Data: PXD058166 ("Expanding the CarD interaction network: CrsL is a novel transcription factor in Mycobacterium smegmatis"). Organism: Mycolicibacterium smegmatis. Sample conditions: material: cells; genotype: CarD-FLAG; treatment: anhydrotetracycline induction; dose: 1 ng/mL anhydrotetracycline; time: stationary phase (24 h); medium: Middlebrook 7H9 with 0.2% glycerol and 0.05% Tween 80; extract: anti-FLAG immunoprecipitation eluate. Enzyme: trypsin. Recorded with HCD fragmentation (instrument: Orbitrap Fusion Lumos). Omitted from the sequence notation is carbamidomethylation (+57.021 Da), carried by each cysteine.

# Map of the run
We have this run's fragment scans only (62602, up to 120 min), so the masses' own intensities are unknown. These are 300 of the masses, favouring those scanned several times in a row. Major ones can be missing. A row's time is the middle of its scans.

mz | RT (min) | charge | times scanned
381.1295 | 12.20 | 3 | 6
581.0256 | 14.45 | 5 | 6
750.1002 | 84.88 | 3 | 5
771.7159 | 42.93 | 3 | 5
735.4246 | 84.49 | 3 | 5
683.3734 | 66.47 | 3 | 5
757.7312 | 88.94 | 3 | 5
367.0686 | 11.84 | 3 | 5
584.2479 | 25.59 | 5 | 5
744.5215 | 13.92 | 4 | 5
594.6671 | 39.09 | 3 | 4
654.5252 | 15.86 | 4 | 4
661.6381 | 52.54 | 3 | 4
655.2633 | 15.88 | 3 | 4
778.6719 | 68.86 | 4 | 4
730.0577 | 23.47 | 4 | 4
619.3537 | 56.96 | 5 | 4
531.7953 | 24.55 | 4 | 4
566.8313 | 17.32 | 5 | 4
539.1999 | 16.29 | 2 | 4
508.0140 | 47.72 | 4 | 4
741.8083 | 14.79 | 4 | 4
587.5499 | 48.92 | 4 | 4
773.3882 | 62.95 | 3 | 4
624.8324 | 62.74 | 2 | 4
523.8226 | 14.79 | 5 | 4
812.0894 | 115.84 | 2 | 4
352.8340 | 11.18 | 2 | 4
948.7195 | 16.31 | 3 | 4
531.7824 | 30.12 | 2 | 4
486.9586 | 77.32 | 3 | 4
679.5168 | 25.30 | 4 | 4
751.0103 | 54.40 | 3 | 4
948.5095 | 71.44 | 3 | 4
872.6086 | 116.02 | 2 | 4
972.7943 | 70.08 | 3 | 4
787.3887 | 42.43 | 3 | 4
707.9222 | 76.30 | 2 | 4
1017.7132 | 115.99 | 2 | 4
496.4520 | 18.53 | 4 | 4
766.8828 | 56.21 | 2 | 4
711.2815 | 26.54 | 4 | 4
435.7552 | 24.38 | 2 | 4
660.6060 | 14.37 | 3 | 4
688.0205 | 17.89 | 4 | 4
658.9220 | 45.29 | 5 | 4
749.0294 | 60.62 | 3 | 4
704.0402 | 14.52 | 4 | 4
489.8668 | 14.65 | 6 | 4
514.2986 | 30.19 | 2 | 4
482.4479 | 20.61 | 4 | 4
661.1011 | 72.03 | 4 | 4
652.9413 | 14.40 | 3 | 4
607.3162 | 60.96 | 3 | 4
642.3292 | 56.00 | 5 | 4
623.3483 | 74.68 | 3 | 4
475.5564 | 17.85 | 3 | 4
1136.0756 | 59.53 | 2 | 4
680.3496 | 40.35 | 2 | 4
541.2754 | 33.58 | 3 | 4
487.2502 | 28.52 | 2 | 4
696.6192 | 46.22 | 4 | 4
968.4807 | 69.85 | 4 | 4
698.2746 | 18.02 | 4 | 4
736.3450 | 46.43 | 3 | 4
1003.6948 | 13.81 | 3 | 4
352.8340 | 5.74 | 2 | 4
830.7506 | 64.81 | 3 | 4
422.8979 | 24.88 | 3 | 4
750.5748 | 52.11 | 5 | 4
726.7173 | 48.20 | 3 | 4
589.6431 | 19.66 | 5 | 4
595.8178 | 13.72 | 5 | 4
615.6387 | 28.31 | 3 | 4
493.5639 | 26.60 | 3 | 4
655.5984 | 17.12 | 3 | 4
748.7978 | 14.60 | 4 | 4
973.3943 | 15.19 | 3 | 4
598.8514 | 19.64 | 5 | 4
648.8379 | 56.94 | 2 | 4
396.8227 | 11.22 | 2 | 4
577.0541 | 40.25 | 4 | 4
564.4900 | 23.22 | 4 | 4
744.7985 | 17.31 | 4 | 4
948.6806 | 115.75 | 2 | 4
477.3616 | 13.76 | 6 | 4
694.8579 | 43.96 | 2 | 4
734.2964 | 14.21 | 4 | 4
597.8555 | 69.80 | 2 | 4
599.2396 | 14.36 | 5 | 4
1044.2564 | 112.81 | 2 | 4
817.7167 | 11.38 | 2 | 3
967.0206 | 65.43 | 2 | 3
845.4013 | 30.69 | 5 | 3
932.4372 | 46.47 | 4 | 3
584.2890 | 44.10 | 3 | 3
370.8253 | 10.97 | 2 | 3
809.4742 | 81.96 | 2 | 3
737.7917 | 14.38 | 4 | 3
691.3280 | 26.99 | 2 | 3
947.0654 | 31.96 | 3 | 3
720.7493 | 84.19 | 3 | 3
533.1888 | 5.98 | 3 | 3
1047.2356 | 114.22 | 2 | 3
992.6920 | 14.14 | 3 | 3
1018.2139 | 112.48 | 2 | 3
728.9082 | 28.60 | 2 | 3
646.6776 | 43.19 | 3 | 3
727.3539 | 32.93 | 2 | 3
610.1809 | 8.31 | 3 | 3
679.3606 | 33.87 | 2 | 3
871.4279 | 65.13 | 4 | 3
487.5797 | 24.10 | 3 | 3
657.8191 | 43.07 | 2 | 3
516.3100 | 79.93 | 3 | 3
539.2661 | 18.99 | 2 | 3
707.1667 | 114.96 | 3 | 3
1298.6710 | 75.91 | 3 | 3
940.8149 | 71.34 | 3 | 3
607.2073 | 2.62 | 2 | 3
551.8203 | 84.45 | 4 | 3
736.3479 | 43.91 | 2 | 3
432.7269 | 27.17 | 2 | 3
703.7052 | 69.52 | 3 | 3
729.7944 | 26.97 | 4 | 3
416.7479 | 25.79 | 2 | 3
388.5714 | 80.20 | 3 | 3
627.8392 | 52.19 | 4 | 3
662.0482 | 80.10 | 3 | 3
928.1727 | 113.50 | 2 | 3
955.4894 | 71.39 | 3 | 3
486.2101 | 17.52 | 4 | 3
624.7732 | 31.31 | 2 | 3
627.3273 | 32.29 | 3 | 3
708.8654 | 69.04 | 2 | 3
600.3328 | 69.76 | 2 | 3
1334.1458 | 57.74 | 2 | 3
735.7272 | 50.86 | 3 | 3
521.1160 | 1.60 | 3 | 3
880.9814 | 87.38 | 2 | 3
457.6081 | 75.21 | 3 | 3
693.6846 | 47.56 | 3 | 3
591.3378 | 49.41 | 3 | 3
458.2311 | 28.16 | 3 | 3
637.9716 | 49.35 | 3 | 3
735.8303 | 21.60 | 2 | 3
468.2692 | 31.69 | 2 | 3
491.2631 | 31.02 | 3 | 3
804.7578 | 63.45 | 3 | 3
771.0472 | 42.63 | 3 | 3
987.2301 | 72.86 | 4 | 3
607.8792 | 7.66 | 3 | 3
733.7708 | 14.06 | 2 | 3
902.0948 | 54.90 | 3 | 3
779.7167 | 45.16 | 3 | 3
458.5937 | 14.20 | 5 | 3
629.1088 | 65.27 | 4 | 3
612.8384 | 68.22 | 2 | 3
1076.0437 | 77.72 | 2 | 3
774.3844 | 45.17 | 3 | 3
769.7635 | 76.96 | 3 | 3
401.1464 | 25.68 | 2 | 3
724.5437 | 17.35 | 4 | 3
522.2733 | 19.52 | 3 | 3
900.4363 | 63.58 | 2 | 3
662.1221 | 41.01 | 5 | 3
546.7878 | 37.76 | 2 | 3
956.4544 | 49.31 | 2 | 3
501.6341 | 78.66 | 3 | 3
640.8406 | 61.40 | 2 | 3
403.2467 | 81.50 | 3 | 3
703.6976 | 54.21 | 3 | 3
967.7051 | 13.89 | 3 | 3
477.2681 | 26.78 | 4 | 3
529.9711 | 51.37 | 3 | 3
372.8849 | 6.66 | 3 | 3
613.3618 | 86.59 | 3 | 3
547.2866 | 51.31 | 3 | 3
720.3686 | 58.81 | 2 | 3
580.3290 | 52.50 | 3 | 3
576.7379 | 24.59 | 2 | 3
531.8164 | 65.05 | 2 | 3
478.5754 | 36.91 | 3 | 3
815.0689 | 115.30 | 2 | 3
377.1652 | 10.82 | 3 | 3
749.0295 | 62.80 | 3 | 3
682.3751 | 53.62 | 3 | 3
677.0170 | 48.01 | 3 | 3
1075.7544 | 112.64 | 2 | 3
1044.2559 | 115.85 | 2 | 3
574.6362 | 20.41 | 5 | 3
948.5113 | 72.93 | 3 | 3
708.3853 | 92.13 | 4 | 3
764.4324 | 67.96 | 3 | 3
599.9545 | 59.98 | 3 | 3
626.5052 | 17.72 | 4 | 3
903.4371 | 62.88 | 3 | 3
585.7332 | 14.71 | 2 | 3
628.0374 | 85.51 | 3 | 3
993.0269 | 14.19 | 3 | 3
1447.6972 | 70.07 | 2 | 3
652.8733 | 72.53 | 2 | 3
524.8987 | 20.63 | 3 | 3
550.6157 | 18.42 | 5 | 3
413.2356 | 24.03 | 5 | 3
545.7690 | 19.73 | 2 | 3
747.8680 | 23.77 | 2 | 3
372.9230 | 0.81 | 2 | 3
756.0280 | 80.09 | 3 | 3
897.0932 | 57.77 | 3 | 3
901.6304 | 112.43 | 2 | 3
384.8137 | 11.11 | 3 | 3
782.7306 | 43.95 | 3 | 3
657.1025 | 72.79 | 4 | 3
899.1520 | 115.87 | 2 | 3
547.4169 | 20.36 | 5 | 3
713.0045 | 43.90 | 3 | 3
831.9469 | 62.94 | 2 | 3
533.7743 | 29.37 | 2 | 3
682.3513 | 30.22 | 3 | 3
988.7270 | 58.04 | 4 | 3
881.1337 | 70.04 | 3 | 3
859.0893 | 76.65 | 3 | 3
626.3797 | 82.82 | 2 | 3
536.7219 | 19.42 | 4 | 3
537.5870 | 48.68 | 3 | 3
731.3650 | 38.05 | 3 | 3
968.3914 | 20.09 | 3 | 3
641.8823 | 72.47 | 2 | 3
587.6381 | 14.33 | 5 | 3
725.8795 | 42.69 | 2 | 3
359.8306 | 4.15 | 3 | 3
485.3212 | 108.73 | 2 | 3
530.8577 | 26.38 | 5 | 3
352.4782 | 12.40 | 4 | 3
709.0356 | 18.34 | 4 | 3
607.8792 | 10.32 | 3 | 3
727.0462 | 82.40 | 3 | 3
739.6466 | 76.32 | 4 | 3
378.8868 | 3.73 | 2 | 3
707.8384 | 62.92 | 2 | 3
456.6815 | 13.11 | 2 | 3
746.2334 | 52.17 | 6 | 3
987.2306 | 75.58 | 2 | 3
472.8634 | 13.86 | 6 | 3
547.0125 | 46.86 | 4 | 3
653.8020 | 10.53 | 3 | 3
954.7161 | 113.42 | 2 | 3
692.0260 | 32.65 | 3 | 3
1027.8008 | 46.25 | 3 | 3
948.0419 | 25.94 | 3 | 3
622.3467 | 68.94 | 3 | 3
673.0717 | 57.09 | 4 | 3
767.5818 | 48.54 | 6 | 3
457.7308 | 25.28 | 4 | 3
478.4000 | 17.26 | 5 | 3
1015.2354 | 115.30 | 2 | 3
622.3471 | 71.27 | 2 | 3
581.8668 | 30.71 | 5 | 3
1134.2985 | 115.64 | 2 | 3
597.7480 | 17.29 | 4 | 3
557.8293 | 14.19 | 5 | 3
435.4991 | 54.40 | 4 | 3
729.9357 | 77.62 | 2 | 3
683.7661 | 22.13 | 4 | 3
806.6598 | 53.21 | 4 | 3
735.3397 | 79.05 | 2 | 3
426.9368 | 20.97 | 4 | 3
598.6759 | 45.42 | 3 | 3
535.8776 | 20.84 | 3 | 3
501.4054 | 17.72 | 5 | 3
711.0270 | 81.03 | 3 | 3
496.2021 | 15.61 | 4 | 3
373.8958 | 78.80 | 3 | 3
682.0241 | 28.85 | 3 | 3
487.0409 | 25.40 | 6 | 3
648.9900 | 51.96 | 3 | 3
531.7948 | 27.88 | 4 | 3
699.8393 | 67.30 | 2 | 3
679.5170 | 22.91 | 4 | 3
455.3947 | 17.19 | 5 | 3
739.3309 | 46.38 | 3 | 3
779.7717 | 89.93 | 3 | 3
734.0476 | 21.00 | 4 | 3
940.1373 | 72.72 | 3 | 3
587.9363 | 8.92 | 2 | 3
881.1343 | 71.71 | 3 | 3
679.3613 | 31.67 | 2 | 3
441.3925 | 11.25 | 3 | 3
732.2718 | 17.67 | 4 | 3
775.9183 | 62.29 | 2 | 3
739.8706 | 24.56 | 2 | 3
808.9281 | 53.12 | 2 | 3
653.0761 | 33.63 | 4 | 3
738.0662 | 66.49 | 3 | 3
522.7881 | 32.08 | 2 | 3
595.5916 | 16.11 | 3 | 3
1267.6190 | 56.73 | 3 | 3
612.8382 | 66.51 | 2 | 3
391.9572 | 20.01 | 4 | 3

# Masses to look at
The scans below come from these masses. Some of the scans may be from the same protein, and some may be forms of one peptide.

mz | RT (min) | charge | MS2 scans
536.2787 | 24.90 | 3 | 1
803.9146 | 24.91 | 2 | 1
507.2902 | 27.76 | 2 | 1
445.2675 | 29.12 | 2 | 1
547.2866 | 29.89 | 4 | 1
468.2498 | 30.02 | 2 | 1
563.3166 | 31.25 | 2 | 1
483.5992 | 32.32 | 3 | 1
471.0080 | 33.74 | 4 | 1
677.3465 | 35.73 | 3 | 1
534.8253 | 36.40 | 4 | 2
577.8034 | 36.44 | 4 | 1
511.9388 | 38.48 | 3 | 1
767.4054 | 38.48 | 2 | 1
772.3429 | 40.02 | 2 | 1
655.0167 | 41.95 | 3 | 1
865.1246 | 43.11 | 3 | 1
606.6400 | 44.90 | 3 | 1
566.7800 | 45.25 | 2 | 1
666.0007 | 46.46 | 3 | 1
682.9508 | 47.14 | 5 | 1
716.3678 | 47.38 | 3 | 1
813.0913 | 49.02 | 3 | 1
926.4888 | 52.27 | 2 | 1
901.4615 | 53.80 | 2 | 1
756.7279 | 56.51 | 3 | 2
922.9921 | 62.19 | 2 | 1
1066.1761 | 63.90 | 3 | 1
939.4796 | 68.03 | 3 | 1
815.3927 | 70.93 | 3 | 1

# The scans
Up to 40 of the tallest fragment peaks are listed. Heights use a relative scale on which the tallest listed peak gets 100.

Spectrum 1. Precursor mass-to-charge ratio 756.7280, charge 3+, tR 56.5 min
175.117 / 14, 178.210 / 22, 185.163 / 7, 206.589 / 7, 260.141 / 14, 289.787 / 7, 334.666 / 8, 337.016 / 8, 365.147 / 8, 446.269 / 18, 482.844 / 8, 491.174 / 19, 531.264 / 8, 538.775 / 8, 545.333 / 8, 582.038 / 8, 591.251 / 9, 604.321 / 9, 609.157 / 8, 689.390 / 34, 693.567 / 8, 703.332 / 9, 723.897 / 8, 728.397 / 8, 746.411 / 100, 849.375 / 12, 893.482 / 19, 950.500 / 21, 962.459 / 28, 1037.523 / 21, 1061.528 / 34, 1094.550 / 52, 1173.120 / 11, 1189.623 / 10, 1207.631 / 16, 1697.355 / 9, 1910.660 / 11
Marked peaks: 175.12 y1, 446.27 y4, 545.33 y5, 689.39 y7, 746.41 y8, 893.48 y9, 950.50 y10, 1037.52 y11, 1094.55 y12, 1207.63 y13, 604.32 y13^2, 260.14 b2, 849.38 b7, 962.46 b8, 1061.53 b9, 531.26 b9^2, 728.40 y8-H2O, 538.78 y12-H2O^2, 1189.62 y13-H2O, 491.17 internal PDYD
Peptide: MKPDYDVLVIGSGFGGSVSALR
Posterior probability: 99%
Alternatives: n/a
From: Cholesterol oxidase (MSMEG_1604, A0QSU5)

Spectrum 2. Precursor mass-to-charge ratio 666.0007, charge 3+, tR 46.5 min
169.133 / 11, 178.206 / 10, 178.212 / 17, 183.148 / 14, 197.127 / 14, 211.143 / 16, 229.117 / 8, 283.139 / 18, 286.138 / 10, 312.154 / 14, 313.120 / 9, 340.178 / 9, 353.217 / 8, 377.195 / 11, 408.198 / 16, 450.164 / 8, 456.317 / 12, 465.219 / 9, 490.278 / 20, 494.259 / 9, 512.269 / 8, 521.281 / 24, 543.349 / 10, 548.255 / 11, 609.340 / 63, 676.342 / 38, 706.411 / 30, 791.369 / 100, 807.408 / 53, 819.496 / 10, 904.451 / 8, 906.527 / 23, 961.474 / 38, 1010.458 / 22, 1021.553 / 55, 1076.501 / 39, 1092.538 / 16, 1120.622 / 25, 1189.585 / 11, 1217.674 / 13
Marked peaks: 377.20 y3, 490.28 y4, 676.34 y6, 791.37 y7, 904.45 y8, 961.47 y9, 1076.50 y10, 1189.59 y11, 408.20 b5, 521.28 b6, 340.18 b8^2, 807.41 b9, 1092.54 b12, 229.12 internal LD, 286.14 internal LDG
Peptide: GAHAAISAQLDGIDADLMAR
Posterior probability: 99%
Alternatives: n/a
From: Uncharacterized protein (MSMEG_6434, A0R659)
Probably co-isolated: IPVDSIYSPVLK, 2+, precursor 665.88. Ions: 211.14 b2, 456.32 y4, 512.27 b5, 543.35 y5, 706.41 y6, 819.50 y7, 906.53 y8, 1021.55 y9, 1120.62 y10, 1217.67 y11

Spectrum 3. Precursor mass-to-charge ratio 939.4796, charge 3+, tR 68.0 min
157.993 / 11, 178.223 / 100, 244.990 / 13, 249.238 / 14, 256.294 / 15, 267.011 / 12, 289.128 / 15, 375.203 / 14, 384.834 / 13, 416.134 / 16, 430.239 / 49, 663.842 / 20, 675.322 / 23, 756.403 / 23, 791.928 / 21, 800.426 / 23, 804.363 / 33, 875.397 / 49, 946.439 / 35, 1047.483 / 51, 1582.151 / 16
Marked peaks: 430.24 y4, 675.32 y6, 804.36 y7, 875.40 y8, 946.44 y9, 1047.48 y10, 375.20 b3, 800.43 b15^2, 663.84 b12-H2O^2
Peptide: QFVAAINDRLTDLAAAVTAAENMPSAR
Posterior probability: 90%
Alternatives: n/a
From: Uncharacterized protein (MSMEG_6434, A0R659)

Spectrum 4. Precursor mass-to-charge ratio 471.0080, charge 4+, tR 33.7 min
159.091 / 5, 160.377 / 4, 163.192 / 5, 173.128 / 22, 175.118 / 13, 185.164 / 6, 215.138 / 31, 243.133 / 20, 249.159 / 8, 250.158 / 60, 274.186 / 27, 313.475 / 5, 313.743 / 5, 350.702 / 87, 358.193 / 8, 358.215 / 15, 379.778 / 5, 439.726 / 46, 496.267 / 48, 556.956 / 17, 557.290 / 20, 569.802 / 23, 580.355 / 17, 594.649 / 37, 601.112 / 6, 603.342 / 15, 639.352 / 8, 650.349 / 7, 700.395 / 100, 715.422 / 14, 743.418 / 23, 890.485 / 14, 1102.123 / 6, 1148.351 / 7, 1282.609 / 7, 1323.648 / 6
Marked peaks: 175.12 y1, 250.16 y4^2, 358.19 y6^2, 439.73 y7^2, 496.27 y8^2, 569.80 y9^2, 556.96 y14^3, 594.65 y15^3, 580.36 b6, 743.42 b7, 890.49 b8, 185.16 a2, 715.42 a7, 557.29 y14^3+i
Peptide: VLRPGGYFLYTDARPR
Posterior probability: 99%
Alternatives: n/a
From: Fatty-acid O-methyltransferase (mtf2, Q9RMN9)

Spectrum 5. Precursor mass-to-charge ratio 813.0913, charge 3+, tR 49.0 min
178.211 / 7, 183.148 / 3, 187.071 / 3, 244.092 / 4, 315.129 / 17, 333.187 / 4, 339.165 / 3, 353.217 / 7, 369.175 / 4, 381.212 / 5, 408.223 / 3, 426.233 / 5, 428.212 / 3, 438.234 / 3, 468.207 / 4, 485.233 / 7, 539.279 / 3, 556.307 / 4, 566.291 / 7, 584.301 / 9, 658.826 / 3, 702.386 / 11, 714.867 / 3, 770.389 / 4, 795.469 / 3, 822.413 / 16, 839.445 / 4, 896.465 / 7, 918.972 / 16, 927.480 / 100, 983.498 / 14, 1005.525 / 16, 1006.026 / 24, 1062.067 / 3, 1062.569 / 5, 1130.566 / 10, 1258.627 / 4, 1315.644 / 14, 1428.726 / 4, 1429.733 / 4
Marked peaks: 333.19 y3, 702.39 y7, 839.45 y8, 896.47 y9, 983.50 y10, 1130.57 y11, 1258.63 y12, 1315.64 y13, 1428.73 y14, 714.87 y14^2, 822.41 y16^2, 927.48 y18^2, 1005.53 y20^2, 1062.07 y21^2, 187.07 b2, 315.13 b3, 428.21 b4, 485.23 b5, 584.30 b6, 770.39 y15-NH3^2, 918.97 y18-NH3^2, 468.21 b5-NH3, 566.29 b6-H2O, 556.31 a6, 244.09 internal DQ, 426.23 internal PLSQ, 1006.03 y20^2+i, 1062.57 y21^2+i, 1429.73 y14+i
Peptide: ADQLGVPLSQLGQFSGHGAQLSAR
Posterior probability: 99%
Alternatives: n/a
From: Uncharacterized protein (MSMEG_6434, A0R659)

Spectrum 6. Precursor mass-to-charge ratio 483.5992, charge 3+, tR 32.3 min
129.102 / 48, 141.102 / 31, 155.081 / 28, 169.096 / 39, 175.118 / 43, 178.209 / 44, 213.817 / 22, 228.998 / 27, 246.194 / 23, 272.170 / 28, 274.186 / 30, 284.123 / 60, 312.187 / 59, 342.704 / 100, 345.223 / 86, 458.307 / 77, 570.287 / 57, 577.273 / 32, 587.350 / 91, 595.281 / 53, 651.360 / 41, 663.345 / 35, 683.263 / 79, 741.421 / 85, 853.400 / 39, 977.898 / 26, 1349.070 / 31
Marked peaks: 175.12 y1, 345.22 y3, 458.31 y4, 587.35 y5, 342.70 y6^2, 741.42 y7, 595.28 b5, 577.27 b5-H2O, 155.08 internal GP, 284.12 internal GPE
Peptide: ESHQLIGPELVAR
Posterior probability: 99%
Alternatives: n/a
From: Diacylglycerol O-acyltransferase (MSMEI_0283, I7G2T9)

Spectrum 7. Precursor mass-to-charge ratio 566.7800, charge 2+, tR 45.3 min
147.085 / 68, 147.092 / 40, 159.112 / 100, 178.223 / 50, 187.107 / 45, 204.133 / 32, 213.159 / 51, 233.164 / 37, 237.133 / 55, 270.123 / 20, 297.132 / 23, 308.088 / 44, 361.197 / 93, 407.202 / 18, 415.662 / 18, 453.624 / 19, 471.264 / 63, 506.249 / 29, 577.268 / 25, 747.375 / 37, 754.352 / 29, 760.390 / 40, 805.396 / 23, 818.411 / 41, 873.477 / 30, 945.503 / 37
Marked peaks: 361.20 y2, 577.27 y4, 747.38 y6, 818.41 y7, 297.13 b2-H2O, 754.35 b7-H2O
Peptide: QWAGITDWR
Posterior probability: 99%
Alternatives: n/a
From: Cholesterol oxidase (MSMEG_1604, A0QSU5)

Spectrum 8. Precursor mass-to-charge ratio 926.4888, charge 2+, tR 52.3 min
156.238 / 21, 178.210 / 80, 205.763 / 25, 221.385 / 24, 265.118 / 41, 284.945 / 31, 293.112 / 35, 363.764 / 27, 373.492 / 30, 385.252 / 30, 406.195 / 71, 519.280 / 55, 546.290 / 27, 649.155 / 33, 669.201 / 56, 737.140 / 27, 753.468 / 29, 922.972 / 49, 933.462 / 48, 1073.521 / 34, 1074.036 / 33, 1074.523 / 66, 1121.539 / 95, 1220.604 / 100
Marked peaks: 385.25 y3, 933.46 y9, 1121.54 y11, 1220.60 y12, 293.11 b2, 406.20 b3, 519.28 b4, 265.12 a2
Peptide: EYLLIVSTSSSESALPR
Posterior probability: 90%
Alternatives: n/a
From: Aerobic C4-dicarboxylate transport protein (MSMEG_5302, A0R310)

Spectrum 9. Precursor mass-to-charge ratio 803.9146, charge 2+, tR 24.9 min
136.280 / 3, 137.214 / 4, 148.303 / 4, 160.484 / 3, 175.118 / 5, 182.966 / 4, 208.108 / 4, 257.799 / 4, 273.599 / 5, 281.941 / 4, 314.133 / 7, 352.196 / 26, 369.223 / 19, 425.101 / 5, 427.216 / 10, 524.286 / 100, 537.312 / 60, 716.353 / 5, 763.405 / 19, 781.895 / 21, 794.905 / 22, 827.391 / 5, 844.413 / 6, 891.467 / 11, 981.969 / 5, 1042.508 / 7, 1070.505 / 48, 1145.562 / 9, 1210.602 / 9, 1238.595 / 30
Marked peaks: 175.12 y1, 369.22 y3, 537.31 y5, 763.41 y7, 891.47 y8, 524.29 y9^2, 716.35 b6, 844.41 b7, 1070.51 b9, 1238.60 b11, 352.20 y3-NH3, 1145.56 y10-NH3, 314.13 b3-H2O, 427.22 b4-H2O, 827.39 b7-NH3, 1042.51 a9, 1210.60 a11, 794.91 precursor-H2O^2
Peptide: (ac)-STTLDRQPEPAPPR
Posterior probability: 90%
Alternatives: n/a
From: Aerobic C4-dicarboxylate transport protein (MSMEG_5302, A0R310)

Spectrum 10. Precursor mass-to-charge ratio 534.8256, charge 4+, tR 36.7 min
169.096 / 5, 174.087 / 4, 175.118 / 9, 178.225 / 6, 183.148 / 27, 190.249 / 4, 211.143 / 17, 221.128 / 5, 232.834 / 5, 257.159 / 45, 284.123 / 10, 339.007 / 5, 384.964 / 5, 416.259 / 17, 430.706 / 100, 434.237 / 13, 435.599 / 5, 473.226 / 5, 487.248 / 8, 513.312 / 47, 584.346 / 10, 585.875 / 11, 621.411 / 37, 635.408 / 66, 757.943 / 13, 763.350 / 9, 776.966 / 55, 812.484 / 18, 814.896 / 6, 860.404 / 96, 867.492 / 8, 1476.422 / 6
Marked peaks: 175.12 y1, 416.26 y4, 513.31 y5, 257.16 y5^2, 584.35 y6, 434.24 y9^2, 757.94 y15^2, 585.88 b11^2, 635.41 b12^2, 776.97 b15^2, 812.48 b16^2, 169.10 internal AP, 183.15 internal PI-CO, 211.14 internal PI, 284.12 internal PAD
Peptide: RLAPIAPVRPVVPADAPGALR
Posterior probability: 90%
Alternatives: n/a
From: Cholesterol oxidase (MSMEG_1604, A0QSU5)

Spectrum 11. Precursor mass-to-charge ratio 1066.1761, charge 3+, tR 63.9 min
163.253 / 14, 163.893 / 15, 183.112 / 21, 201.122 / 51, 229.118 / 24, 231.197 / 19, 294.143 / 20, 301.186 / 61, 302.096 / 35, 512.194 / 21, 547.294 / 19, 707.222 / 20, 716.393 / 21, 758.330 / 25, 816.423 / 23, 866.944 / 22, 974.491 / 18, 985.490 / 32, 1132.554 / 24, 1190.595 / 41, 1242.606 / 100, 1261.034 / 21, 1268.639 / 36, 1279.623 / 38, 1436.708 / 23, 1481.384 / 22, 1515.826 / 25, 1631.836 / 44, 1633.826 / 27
Marked peaks: 301.19 y3, 716.39 y7, 985.49 y10, 1132.55 y11, 1279.62 y12, 1631.84 y16, 816.42 y16^2, 866.94 y17^2, 1190.60 y23^2, 1268.64 y25^2, 229.12 b2, 512.19 b5-H2O, 201.12 a2, 302.10 internal ADD
Peptide: EVADDMGVGDTFVQTPVGVFFGPDGEKTPGK
Posterior probability: 90%
Alternatives: n/a
From: Cholesterol oxidase (MSMEG_1604, A0QSU5)

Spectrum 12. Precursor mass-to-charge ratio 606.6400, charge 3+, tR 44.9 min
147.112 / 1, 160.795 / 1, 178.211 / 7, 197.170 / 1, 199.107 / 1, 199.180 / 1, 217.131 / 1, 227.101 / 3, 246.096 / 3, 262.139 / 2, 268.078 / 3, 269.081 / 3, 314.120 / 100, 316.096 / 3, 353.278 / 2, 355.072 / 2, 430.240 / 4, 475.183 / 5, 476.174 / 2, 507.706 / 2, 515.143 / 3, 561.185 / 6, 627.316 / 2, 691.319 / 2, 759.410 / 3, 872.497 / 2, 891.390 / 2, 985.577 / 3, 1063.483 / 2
Marked peaks: 430.24 y4, 691.32 y6, 891.39 y8, 1063.48 y10, 627.32 y6-CH4SO
Peptide: LTDLAAAVTAAENM(ox)PSAR
Posterior probability: 60%
Alternatives: none of these 40%
From: Uncharacterized protein (MSMEG_6434, A0R659), if the peptide is right

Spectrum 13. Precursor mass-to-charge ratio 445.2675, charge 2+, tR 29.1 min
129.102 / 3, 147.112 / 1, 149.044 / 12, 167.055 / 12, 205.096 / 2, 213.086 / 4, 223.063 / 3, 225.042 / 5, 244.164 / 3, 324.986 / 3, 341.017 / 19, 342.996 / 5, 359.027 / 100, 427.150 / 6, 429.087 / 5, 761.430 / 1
Marked peaks: 147.11 y1, 244.16 y2, 761.43 y6, 129.10 y1-H2O
Peptide: KFLWAPK
Posterior probability: 90%
Alternatives: n/a
From: Cholesterol oxidase (MSMEG_1604, A0QSU5)

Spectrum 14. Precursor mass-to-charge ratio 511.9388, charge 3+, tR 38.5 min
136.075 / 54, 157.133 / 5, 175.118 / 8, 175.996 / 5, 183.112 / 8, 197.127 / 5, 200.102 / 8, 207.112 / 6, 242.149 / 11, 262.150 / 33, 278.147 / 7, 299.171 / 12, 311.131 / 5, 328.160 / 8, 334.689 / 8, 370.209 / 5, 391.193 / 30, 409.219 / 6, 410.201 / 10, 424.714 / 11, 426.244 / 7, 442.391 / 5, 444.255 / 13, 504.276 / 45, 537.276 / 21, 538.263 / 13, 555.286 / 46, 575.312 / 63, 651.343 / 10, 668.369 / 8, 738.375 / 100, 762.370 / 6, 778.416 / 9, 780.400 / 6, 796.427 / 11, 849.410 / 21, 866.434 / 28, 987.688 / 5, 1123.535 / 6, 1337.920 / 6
Marked peaks: 175.12 y1, 262.15 y2, 391.19 y3, 504.28 y4, 575.31 y5, 738.38 y6, 866.43 y7, 299.17 b3, 555.29 b5, 668.37 b6, 796.43 b7, 849.41 y7-NH3, 424.71 y7-H2O^2, 409.22 b4-H2O, 410.20 b4-NH3, 537.28 b5-H2O, 538.26 b5-NH3, 651.34 b6-NH3, 778.42 b7-H2O, 200.10 internal AQ, 242.15 internal QL, 328.16 internal AQQ, 370.21 internal QQL, 136.08 Imm-Y
Peptide: QVAQQLQYAIESR
Posterior probability: 99%
Alternatives: n/a
From: LprC protein (MSMEG_5005, A0R269)

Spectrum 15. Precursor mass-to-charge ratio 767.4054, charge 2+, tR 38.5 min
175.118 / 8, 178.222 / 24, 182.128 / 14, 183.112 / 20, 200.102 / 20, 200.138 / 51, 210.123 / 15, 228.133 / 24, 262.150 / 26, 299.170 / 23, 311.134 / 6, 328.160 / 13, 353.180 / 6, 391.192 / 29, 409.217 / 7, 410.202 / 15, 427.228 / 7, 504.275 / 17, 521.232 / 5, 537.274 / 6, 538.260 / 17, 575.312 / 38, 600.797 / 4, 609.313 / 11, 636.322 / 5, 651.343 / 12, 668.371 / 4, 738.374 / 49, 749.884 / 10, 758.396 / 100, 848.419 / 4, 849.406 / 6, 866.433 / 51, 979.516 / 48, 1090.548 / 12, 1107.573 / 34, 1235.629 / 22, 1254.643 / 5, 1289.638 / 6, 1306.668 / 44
The same neutral mass as scan 14, at another charge and at about the same time. Recurring here: scan 14's b6, y1, y2, y3, y4, y5, y6 and y7.
Marked peaks: 175.12 y1, 262.15 y2, 391.19 y3, 504.28 y4, 575.31 y5, 738.37 y6, 866.43 y7, 979.52 y8, 1107.57 y9, 1235.63 y10, 1306.67 y11, 228.13 b2, 299.17 b3, 427.23 b4, 668.37 b6, 848.42 y7-H2O, 849.41 y7-NH3, 1090.55 y9-NH3, 609.31 y10-H2O^2, 1289.64 y11-NH3, 210.12 b2-H2O, 409.22 b4-H2O, 410.20 b4-NH3, 537.27 b5-H2O, 538.26 b5-NH3, 651.34 b6-NH3, 1254.64 b11-H2O, 200.14 a2, 758.40 precursor-H2O^2, 200.10 internal AQ, 328.16 internal AQQ
Peptide: QVAQQLQYAIESR
Posterior probability: 99%
Alternatives: n/a
From: LprC protein (MSMEG_5005, A0R269)

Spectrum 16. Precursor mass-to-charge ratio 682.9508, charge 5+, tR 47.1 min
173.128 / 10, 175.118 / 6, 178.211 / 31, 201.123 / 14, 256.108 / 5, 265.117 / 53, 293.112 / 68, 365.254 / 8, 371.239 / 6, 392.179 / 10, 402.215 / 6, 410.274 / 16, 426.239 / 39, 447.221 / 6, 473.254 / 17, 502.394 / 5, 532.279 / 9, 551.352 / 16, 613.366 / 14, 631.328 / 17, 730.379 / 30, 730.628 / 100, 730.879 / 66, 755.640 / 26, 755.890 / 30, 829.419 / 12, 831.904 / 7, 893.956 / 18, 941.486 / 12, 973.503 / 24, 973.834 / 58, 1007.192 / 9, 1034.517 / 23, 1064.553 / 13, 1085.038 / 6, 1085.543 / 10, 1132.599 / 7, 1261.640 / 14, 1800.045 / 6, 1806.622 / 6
Marked peaks: 175.12 y1, 371.24 y3, 613.37 y5, 426.24 y7^2, 532.28 y9^2, 1261.64 y11, 631.33 y11^2, 893.96 y16^2, 1132.60 y21^2, 973.50 y27^3, 1007.19 y28^3, 293.11 b2, 392.18 b3, 941.49 y17-H2O^2, 265.12 a2, 973.83 y27^3+i
Peptide: YEVTPDLDLTHGVAITSSIHPTPDTHIEPVR
Posterior probability: 90%
Alternatives: n/a
From: Cholesterol oxidase (MSMEG_1604, A0QSU5)

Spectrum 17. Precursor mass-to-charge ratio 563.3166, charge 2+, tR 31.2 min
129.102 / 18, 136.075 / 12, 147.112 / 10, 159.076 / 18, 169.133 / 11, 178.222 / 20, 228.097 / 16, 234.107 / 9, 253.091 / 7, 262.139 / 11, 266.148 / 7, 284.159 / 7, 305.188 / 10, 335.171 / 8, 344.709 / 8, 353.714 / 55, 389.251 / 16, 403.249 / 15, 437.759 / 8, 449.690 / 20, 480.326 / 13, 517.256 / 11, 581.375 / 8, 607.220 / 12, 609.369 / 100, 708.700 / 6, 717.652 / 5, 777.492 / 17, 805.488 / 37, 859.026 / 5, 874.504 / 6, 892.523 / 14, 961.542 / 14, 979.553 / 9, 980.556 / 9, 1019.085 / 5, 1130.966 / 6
Marked peaks: 234.11 y3, 517.26 y6, 480.33 b4, 609.37 b5, 305.19 b5^2, 353.71 b6^2, 805.49 b7, 403.25 b7^2, 892.52 b8, 979.55 b9, 344.71 b6-H2O^2, 874.50 b8-H2O, 437.76 b8-H2O^2, 961.54 b9-H2O, 581.38 a5, 777.49 a7, 159.08 internal SA, 266.15 internal PVS-H2O, 284.16 internal PVS, 980.56 b9+i
Peptide: RLPIEPVSSAG
Posterior probability: 99%
Alternatives: n/a
From: Cholesterol oxidase (MSMEG_1604, A0QSU5)

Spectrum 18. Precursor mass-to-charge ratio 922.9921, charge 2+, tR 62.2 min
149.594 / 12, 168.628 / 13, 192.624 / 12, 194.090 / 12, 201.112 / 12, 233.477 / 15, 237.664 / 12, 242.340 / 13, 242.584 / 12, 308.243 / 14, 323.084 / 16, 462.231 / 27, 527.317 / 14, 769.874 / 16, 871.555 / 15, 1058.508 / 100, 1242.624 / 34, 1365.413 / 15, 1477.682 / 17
Marked peaks: 462.23 y4, 1058.51 y10, 1242.62 y12
Peptide: FSGVLVALPVDVADTGER
Posterior probability: 60%
Alternatives: none of these 40%
From: Diacylglycerol O-acyltransferase (MSMEI_0283, I7G2T9), if the peptide is right

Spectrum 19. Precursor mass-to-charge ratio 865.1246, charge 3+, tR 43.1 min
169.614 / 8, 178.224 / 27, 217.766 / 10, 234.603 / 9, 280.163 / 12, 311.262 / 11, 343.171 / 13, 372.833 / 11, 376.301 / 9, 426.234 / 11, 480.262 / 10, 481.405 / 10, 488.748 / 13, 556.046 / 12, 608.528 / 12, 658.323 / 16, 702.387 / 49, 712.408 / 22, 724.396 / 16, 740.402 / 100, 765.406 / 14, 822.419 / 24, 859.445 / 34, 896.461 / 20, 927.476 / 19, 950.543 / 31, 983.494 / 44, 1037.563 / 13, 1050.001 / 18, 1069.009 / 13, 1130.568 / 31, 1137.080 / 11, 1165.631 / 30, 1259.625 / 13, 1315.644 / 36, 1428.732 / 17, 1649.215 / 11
Compared with scan 5, the neutral mass is about 156.10 Da heavier. Shared peaks include that scan's y7, y9, y10, y11, y13, y14, y16^2 and y18^2. Moved by the same mass: scan 5's b2 to 343.17 (b3 here), b6 to 740.40 (b7 here).
Marked peaks: 702.39 y7, 896.46 y9, 983.49 y10, 1130.57 y11, 1315.64 y13, 658.32 y13^2, 1428.73 y14, 822.42 y16^2, 927.48 y18^2, 343.17 b3, 740.40 b7, 950.54 b9, 1037.56 b10, 1165.63 b11, 712.41 a7, 859.45 precursor-NH3^3, 426.23 internal PLSQ
Peptide: RADQLGVPLSQLGQFSGHGAQLSAR
Posterior probability: 90%
Alternatives: n/a
From: Uncharacterized protein (MSMEG_6434, A0R659)

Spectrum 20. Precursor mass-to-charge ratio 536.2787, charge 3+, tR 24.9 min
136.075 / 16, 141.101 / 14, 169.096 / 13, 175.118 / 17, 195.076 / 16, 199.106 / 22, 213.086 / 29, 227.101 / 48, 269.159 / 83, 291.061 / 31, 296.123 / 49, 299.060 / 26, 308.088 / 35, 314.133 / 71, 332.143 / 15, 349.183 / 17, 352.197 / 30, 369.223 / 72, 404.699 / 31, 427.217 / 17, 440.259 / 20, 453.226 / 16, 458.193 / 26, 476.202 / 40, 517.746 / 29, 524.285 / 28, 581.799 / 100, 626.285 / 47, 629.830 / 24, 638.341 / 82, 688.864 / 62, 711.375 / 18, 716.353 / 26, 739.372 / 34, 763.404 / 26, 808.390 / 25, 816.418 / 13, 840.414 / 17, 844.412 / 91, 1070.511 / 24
The same neutral mass as scan 9, at another charge and at about the same time. The peaks in common include that scan's b6, b7, b9, y1, y3, y7 and y9^2.
Marked peaks: 175.12 y1, 369.22 y3, 440.26 y4, 269.16 y5^2, 763.40 y7, 524.29 y9^2, 581.80 y10^2, 638.34 y11^2, 688.86 y12^2, 332.14 b3, 716.35 b6, 844.41 b7, 1070.51 b9, 352.20 y3-NH3, 629.83 y11-NH3^2, 213.09 b2-H2O, 314.13 b3-H2O, 427.22 b4-H2O, 816.42 a7, 141.10 internal PA-CO, 169.10 internal PA, 199.11 internal PE-CO, 227.10 internal PE
Peptide: (ac)-STTLDRQPEPAPPR
Posterior probability: 99%
Alternatives: n/a
From: Aerobic C4-dicarboxylate transport protein (MSMEG_5302, A0R310)

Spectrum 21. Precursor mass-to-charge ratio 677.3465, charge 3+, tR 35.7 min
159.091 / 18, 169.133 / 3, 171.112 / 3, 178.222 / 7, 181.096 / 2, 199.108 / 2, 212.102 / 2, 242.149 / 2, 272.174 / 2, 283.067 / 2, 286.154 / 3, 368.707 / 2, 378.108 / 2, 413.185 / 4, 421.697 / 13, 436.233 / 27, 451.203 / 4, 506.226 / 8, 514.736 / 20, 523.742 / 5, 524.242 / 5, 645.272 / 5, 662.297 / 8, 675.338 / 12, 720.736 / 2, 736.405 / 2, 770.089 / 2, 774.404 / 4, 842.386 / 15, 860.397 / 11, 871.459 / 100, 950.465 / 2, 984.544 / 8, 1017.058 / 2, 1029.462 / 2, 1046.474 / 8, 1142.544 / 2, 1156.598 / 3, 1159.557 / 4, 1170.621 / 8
Marked peaks: 675.34 y6, 774.40 y7, 871.46 y8, 436.23 y8^2, 984.54 y9, 1170.62 y10, 451.20 b5, 662.30 b7, 860.40 b9, 1046.47 b10, 523.74 b10^2, 1159.56 b11, 645.27 b7-NH3, 842.39 b9-H2O, 421.70 b9-H2O^2, 514.74 b10-H2O^2, 171.11 internal PT-CO, 181.10 internal PT-H2O, 199.11 internal PT, 212.10 internal PN, 159.09 Imm-W, 524.24 b10^2+i
Peptide: QGHGAPNPTWIPVGNEVTR
Posterior probability: 90%
Alternatives: n/a
From: Cholesterol oxidase (MSMEG_1604, A0QSU5)

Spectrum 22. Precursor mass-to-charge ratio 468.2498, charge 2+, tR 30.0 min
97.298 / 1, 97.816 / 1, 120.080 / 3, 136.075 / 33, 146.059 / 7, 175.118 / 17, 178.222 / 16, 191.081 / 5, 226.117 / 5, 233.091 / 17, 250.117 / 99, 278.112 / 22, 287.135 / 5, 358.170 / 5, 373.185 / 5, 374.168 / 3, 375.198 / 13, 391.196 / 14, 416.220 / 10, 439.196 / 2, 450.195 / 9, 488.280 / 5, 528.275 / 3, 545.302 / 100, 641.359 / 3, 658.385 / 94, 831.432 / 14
Marked peaks: 175.12 y1, 375.20 y3, 488.28 y4, 545.30 y5, 658.39 y6, 278.11 b2, 391.20 b3, 287.14 y2-NH3, 358.17 y3-NH3, 528.28 y5-NH3, 641.36 y6-NH3, 373.19 b3-H2O, 374.17 b3-NH3, 250.12 a2, 136.08 Imm-Y
Peptide: NYLGLAER
Posterior probability: 99%
Alternatives: n/a
From: Cholesterol oxidase (MSMEG_1604, A0QSU5)

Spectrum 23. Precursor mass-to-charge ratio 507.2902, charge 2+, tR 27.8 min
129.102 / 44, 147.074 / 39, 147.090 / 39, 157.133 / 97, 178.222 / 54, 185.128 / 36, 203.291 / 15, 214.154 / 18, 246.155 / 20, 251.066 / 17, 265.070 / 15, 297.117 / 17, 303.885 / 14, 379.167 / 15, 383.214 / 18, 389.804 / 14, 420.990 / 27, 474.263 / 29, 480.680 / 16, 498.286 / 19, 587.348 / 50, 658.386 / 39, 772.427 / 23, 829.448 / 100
Marked peaks: 246.16 y2, 474.26 y4, 587.35 y5, 658.39 y6, 772.43 y7, 829.45 y8, 185.13 b2, 157.13 a2, 214.15 a3, 498.29 precursor-H2O^2
Peptide: ALGNALVEAR
Posterior probability: 99%
Alternatives: n/a
From: Fatty-acid O-methyltransferase (mtf2, Q9RMN9)

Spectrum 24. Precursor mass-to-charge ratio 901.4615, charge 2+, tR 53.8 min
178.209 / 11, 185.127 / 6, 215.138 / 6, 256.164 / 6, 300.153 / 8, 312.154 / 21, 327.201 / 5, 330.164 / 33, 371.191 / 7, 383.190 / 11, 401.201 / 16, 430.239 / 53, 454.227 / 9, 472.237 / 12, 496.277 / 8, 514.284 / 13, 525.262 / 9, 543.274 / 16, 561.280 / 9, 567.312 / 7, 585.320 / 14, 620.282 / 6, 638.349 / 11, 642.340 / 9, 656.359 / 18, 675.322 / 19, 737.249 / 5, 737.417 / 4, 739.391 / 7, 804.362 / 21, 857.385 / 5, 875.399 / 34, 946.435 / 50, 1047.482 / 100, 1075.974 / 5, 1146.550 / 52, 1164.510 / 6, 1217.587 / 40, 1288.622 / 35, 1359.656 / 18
Relative to scan 3, this peptide measures about 1014.51 Da lighter. The peaks in common include that scan's y4, y6, y7, y8, y9 and y10.
Marked peaks: 430.24 y4, 561.28 y5, 675.32 y6, 804.36 y7, 875.40 y8, 946.44 y9, 1047.48 y10, 1146.55 y11, 1217.59 y12, 1288.62 y13, 1359.66 y14, 215.14 b2, 330.16 b3, 514.28 b5, 585.32 b6, 656.36 b7, 857.39 y8-H2O, 312.15 b3-H2O, 496.28 b5-H2O, 567.31 b6-H2O, 638.35 b7-H2O, 737.42 b8-H2O, 185.13 internal LA, 256.16 internal LAA, 300.15 internal DLA, 327.20 internal LAAA, 371.19 internal DLAA, 401.20 internal TDLA
Peptide: LTDLAAAVTAAENMPSAR
Posterior probability: 99%
Alternatives: n/a
From: Uncharacterized protein (MSMEG_6434, A0R659)

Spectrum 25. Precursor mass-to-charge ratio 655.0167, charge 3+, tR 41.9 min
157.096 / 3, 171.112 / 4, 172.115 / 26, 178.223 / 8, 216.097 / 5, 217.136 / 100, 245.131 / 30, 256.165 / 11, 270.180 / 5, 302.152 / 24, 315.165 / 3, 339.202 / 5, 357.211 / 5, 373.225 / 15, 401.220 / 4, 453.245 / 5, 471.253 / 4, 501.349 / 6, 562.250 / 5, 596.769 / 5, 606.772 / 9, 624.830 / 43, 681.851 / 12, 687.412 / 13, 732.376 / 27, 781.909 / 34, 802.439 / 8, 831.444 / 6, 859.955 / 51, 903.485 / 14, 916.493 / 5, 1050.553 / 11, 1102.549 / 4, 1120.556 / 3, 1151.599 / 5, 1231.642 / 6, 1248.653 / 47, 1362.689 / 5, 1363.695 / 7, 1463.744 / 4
Marked peaks: 501.35 y4, 687.41 y6, 802.44 y7, 903.49 y8, 1050.55 y9, 1151.60 y10, 1248.65 y11, 624.83 y11^2, 1362.69 y12, 681.85 y12^2, 1463.74 y13, 732.38 y13^2, 781.91 y14^2, 831.44 y15^2, 859.96 y16^2, 916.49 y17^2, 245.13 b2, 302.15 b3, 401.22 b4, 217.14 a2, 373.23 a4, 157.10 internal GV, 171.11 internal LG, 216.10 internal TN, 256.17 internal GVV, 270.18 internal LGV, 315.17 internal VTN, 357.21 internal GVVT, 562.25 internal PTFTD, 1363.70 y12+i
Peptide: MLGVVTNPTFTDADRVVK
Posterior probability: 99%
Alternatives: n/a
From: Cholesterol oxidase (MSMEG_1604, A0QSU5)

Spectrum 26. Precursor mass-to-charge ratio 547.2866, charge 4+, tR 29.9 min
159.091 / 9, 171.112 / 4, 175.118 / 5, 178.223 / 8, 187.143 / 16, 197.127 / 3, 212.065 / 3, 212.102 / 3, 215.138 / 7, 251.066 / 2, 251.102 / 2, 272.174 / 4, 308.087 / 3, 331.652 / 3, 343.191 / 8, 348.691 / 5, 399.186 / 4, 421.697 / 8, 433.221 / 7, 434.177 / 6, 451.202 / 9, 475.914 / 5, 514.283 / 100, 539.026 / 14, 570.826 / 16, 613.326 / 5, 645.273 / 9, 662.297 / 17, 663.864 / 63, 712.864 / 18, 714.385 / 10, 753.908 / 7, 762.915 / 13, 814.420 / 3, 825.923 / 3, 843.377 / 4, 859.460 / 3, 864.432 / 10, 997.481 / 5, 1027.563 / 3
Compared with scan 21, this peptide measures about 156.10 Da heavier. The peaks in common include scan 21's b5 and b7. Shifted by that mass, divided by the ion's charge: that scan's y8 to 1027.56 (y9 here), y8^2 to 514.28 (y9^2 here).
Marked peaks: 175.12 y1, 1027.56 y9, 514.28 y9^2, 343.19 y9^3, 570.83 y10^2, 663.86 y11^2, 714.39 y12^2, 762.92 y13^2, 451.20 b5, 662.30 b7, 331.65 b7^2, 814.42 y7-NH3, 753.91 y13-H2O^2, 859.46 y15-H2O^2, 434.18 b5-NH3, 645.27 b7-NH3, 843.38 b9-NH3, 421.70 b9-H2O^2, 197.13 internal PV, 212.10 internal PN, 159.09 Imm-W
Peptide: QGHGAPNPTWIPVGNEVTRR
Posterior probability: 90%
Alternatives: n/a
From: Cholesterol oxidase (MSMEG_1604, A0QSU5)

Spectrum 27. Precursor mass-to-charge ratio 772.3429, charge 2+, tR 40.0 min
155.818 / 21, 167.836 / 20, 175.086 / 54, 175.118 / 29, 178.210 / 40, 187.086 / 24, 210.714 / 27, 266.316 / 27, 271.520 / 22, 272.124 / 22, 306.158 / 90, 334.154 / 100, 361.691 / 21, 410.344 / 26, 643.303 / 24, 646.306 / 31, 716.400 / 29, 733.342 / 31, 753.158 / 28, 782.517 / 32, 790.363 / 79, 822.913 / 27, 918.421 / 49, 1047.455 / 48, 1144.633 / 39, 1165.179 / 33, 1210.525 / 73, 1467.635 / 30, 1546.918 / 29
Marked peaks: 175.12 y1, 646.31 y5, 733.34 y6, 790.36 y7, 918.42 y8, 1047.46 y9, 1210.53 y10, 334.15 b2, 306.16 a2
Peptide: FWYEQGSLDNER
Posterior probability: 99%
Alternatives: n/a
From: LprC protein (MSMEG_5005, A0R269)

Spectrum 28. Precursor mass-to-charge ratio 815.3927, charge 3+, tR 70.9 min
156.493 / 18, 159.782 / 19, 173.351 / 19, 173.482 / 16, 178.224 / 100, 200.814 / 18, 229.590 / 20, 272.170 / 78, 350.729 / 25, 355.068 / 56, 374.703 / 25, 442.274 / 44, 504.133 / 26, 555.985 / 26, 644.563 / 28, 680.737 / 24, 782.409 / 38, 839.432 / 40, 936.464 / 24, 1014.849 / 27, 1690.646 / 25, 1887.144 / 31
Marked peaks: 272.17 y2, 442.27 y4, 782.41 y8, 839.43 y9, 936.46 y10-H2O
Peptide: GSNAMGLLQTLMTDGDGPDGAGIPR
Posterior probability: 60%
Alternatives: none of these 40%
From: Cholesterol oxidase (MSMEG_1604, A0QSU5), if the peptide is right

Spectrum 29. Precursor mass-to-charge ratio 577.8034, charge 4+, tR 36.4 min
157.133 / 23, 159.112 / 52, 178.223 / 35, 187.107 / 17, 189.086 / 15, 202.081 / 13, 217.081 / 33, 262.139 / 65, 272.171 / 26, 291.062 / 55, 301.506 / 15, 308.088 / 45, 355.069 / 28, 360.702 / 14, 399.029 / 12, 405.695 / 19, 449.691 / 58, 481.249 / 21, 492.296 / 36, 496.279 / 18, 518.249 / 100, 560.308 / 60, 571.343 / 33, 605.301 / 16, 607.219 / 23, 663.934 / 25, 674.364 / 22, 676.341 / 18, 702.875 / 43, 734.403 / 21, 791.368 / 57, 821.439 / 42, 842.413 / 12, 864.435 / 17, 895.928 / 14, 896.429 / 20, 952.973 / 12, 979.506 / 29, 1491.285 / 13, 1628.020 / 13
Against scan 2, this peptide measures about 312.20 Da heavier. Recurring here: that scan's y6 and y7. Shifted by that mass, divided by the ion's charge: scan 2's b8^2 to 496.28 (b10^2 here).
Marked peaks: 605.30 y5, 676.34 y6, 791.37 y7, 360.70 b7^2, 496.28 b10^2, 560.31 b11^2, 674.36 b13^2, 702.88 b14^2
Peptide: RRGAHAAISAQLDGIDADLMAR
Posterior probability: 90%
Alternatives: n/a
From: Uncharacterized protein (MSMEG_6434, A0R659)

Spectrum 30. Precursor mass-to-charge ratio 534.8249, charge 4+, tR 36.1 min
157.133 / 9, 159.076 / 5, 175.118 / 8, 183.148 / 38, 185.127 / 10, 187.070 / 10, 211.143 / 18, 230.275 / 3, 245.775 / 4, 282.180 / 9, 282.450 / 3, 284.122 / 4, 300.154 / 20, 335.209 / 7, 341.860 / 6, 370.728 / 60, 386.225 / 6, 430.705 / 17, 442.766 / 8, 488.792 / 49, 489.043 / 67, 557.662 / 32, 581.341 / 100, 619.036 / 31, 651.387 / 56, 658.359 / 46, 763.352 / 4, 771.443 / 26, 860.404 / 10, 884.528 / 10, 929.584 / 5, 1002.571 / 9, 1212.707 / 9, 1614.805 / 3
Marked peaks: 175.12 y1, 335.21 y6^2, 370.73 y7^2, 341.86 y10^3, 557.66 y16^3, 581.34 y17^3, 619.04 y18^3, 651.39 y19^3, 488.79 y19^4, 185.13 b2, 282.18 b3, 157.13 a2, 159.08 internal AD-CO, 183.15 internal PI-CO, 187.07 internal AD, 211.14 internal PI, 284.12 internal PAD, 489.04 y19^4+i
Peptide: LAPIAPVRPVVPADAPGALRR
Posterior probability: 90%
Alternatives: n/a
From: Cholesterol oxidase (MSMEG_1604, A0QSU5)

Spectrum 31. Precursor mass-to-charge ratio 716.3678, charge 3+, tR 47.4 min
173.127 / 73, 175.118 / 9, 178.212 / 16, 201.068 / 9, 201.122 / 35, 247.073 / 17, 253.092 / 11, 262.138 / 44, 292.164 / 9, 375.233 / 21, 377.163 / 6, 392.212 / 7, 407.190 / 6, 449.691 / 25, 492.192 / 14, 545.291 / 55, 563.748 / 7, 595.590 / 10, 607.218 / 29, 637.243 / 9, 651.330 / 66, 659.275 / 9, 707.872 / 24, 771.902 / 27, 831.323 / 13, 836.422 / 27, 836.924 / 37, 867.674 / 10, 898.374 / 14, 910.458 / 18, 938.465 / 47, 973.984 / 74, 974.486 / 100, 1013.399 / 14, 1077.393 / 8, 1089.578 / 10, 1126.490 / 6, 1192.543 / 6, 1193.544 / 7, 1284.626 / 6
Marked peaks: 175.12 y1, 375.23 y3, 1089.58 y9, 545.29 y9^2, 651.33 y11^2, 707.87 y12^2, 771.90 y13^2, 836.42 y14^2, 938.47 y16^2, 973.98 y17^2, 201.12 b2, 1284.63 y11-NH3, 173.13 a2, 836.92 y14^2+i, 974.49 y17^2+i
Peptide: TVAGFEQLPDGTWRVDTVR
Posterior probability: 99%
Alternatives: n/a
From: Cholesterol oxidase (MSMEG_1604, A0QSU5)

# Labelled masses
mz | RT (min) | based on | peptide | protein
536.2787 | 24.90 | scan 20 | (ac)-STTLDRQPEPAPPR | Aerobic C4-dicarboxylate transport protein (A0R310)
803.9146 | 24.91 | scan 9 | (ac)-STTLDRQPEPAPPR | Aerobic C4-dicarboxylate transport protein (A0R310)
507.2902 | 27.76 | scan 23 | ALGNALVEAR | mtf2
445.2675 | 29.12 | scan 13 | KFLWAPK | Cholesterol oxidase (A0QSU5)
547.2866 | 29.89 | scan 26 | QGHGAPNPTWIPVGNEVTRR | Cholesterol oxidase (A0QSU5)
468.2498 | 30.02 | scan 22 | NYLGLAER | Cholesterol oxidase (A0QSU5)
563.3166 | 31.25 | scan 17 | RLPIEPVSSAG | Cholesterol oxidase (A0QSU5)
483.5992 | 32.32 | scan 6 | ESHQLIGPELVAR | Diacylglycerol O-acyltransferase (I7G2T9)
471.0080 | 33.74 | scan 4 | VLRPGGYFLYTDARPR | mtf2
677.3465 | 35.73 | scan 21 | QGHGAPNPTWIPVGNEVTR | Cholesterol oxidase (A0QSU5)
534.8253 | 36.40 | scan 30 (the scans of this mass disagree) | LAPIAPVRPVVPADAPGALRR | Cholesterol oxidase (A0QSU5)
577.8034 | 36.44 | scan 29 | RRGAHAAISAQLDGIDADLMAR | Uncharacterized protein (A0R659)
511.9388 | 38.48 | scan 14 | QVAQQLQYAIESR | LprC protein (A0R269)
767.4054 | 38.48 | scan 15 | QVAQQLQYAIESR | LprC protein (A0R269)
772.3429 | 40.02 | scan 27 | FWYEQGSLDNER | LprC protein (A0R269)
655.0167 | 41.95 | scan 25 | MLGVVTNPTFTDADRVVK | Cholesterol oxidase (A0QSU5)
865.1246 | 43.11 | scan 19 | RADQLGVPLSQLGQFSGHGAQLSAR | Uncharacterized protein (A0R659)
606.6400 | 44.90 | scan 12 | LTDLAAAVTAAENM(ox)PSAR (uncertain) | Uncharacterized protein (A0R659), if the peptide is right
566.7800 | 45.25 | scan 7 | QWAGITDWR | Cholesterol oxidase (A0QSU5)
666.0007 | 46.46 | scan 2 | GAHAAISAQLDGIDADLMAR | Uncharacterized protein (A0R659)
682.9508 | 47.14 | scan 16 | YEVTPDLDLTHGVAITSSIHPTPDTHIEPVR | Cholesterol oxidase (A0QSU5)
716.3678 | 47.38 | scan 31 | TVAGFEQLPDGTWRVDTVR | Cholesterol oxidase (A0QSU5)
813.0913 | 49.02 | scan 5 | ADQLGVPLSQLGQFSGHGAQLSAR | Uncharacterized protein (A0R659)
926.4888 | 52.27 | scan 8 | EYLLIVSTSSSESALPR | Aerobic C4-dicarboxylate transport protein (A0R310)
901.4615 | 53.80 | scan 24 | LTDLAAAVTAAENMPSAR | Uncharacterized protein (A0R659)
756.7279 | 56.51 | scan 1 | MKPDYDVLVIGSGFGGSVSALR | Cholesterol oxidase (A0QSU5)
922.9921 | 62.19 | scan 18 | FSGVLVALPVDVADTGER (uncertain) | Diacylglycerol O-acyltransferase (I7G2T9), if the peptide is right
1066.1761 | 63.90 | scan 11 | EVADDMGVGDTFVQTPVGVFFGPDGEKTPGK | Cholesterol oxidase (A0QSU5)
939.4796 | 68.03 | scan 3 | QFVAAINDRLTDLAAAVTAAENMPSAR | Uncharacterized protein (A0R659)
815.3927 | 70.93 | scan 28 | GSNAMGLLQTLMTDGDGPDGAGIPR (uncertain) | Cholesterol oxidase (A0QSU5), if the peptide is right

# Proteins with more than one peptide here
- Scans 1, 7, 10, 11, 13, 16, 17, 21, 22, 25, 26, 30 and 31: 13 peptides of Cholesterol oxidase (MSMEG_1604, A0QSU5). These scans cover residues 1-22, 53-59, 105-113, 126-174, 212-219, 229-247, 310-340, 427-446 and 547-578 of its 578 residues. Scan 28 may belong here too.
- Scans 2, 3, 5, 19, 24 and 29: 6 peptides of Uncharacterized protein (MSMEG_6434, A0R659). These scans cover residues 119-143 and 166-214 of its 218 residues. Scan 12 may belong here too.
- Scans 4 and 23: 2 peptides of Fatty-acid O-methyltransferase (mtf2, Q9RMN9). These scans cover residues 2-11 and 175-190 of its 274 residues.
- Scans 8, 9 and 20: 2 peptides of Aerobic C4-dicarboxylate transport protein (MSMEG_5302, A0R310). These scans cover residues 2-15 and 273-289 of its 457 residues.
- Scans 14, 15 and 27: 2 peptides of LprC protein (MSMEG_5005, A0R269). These scans cover residues 104-128 of its 186 residues.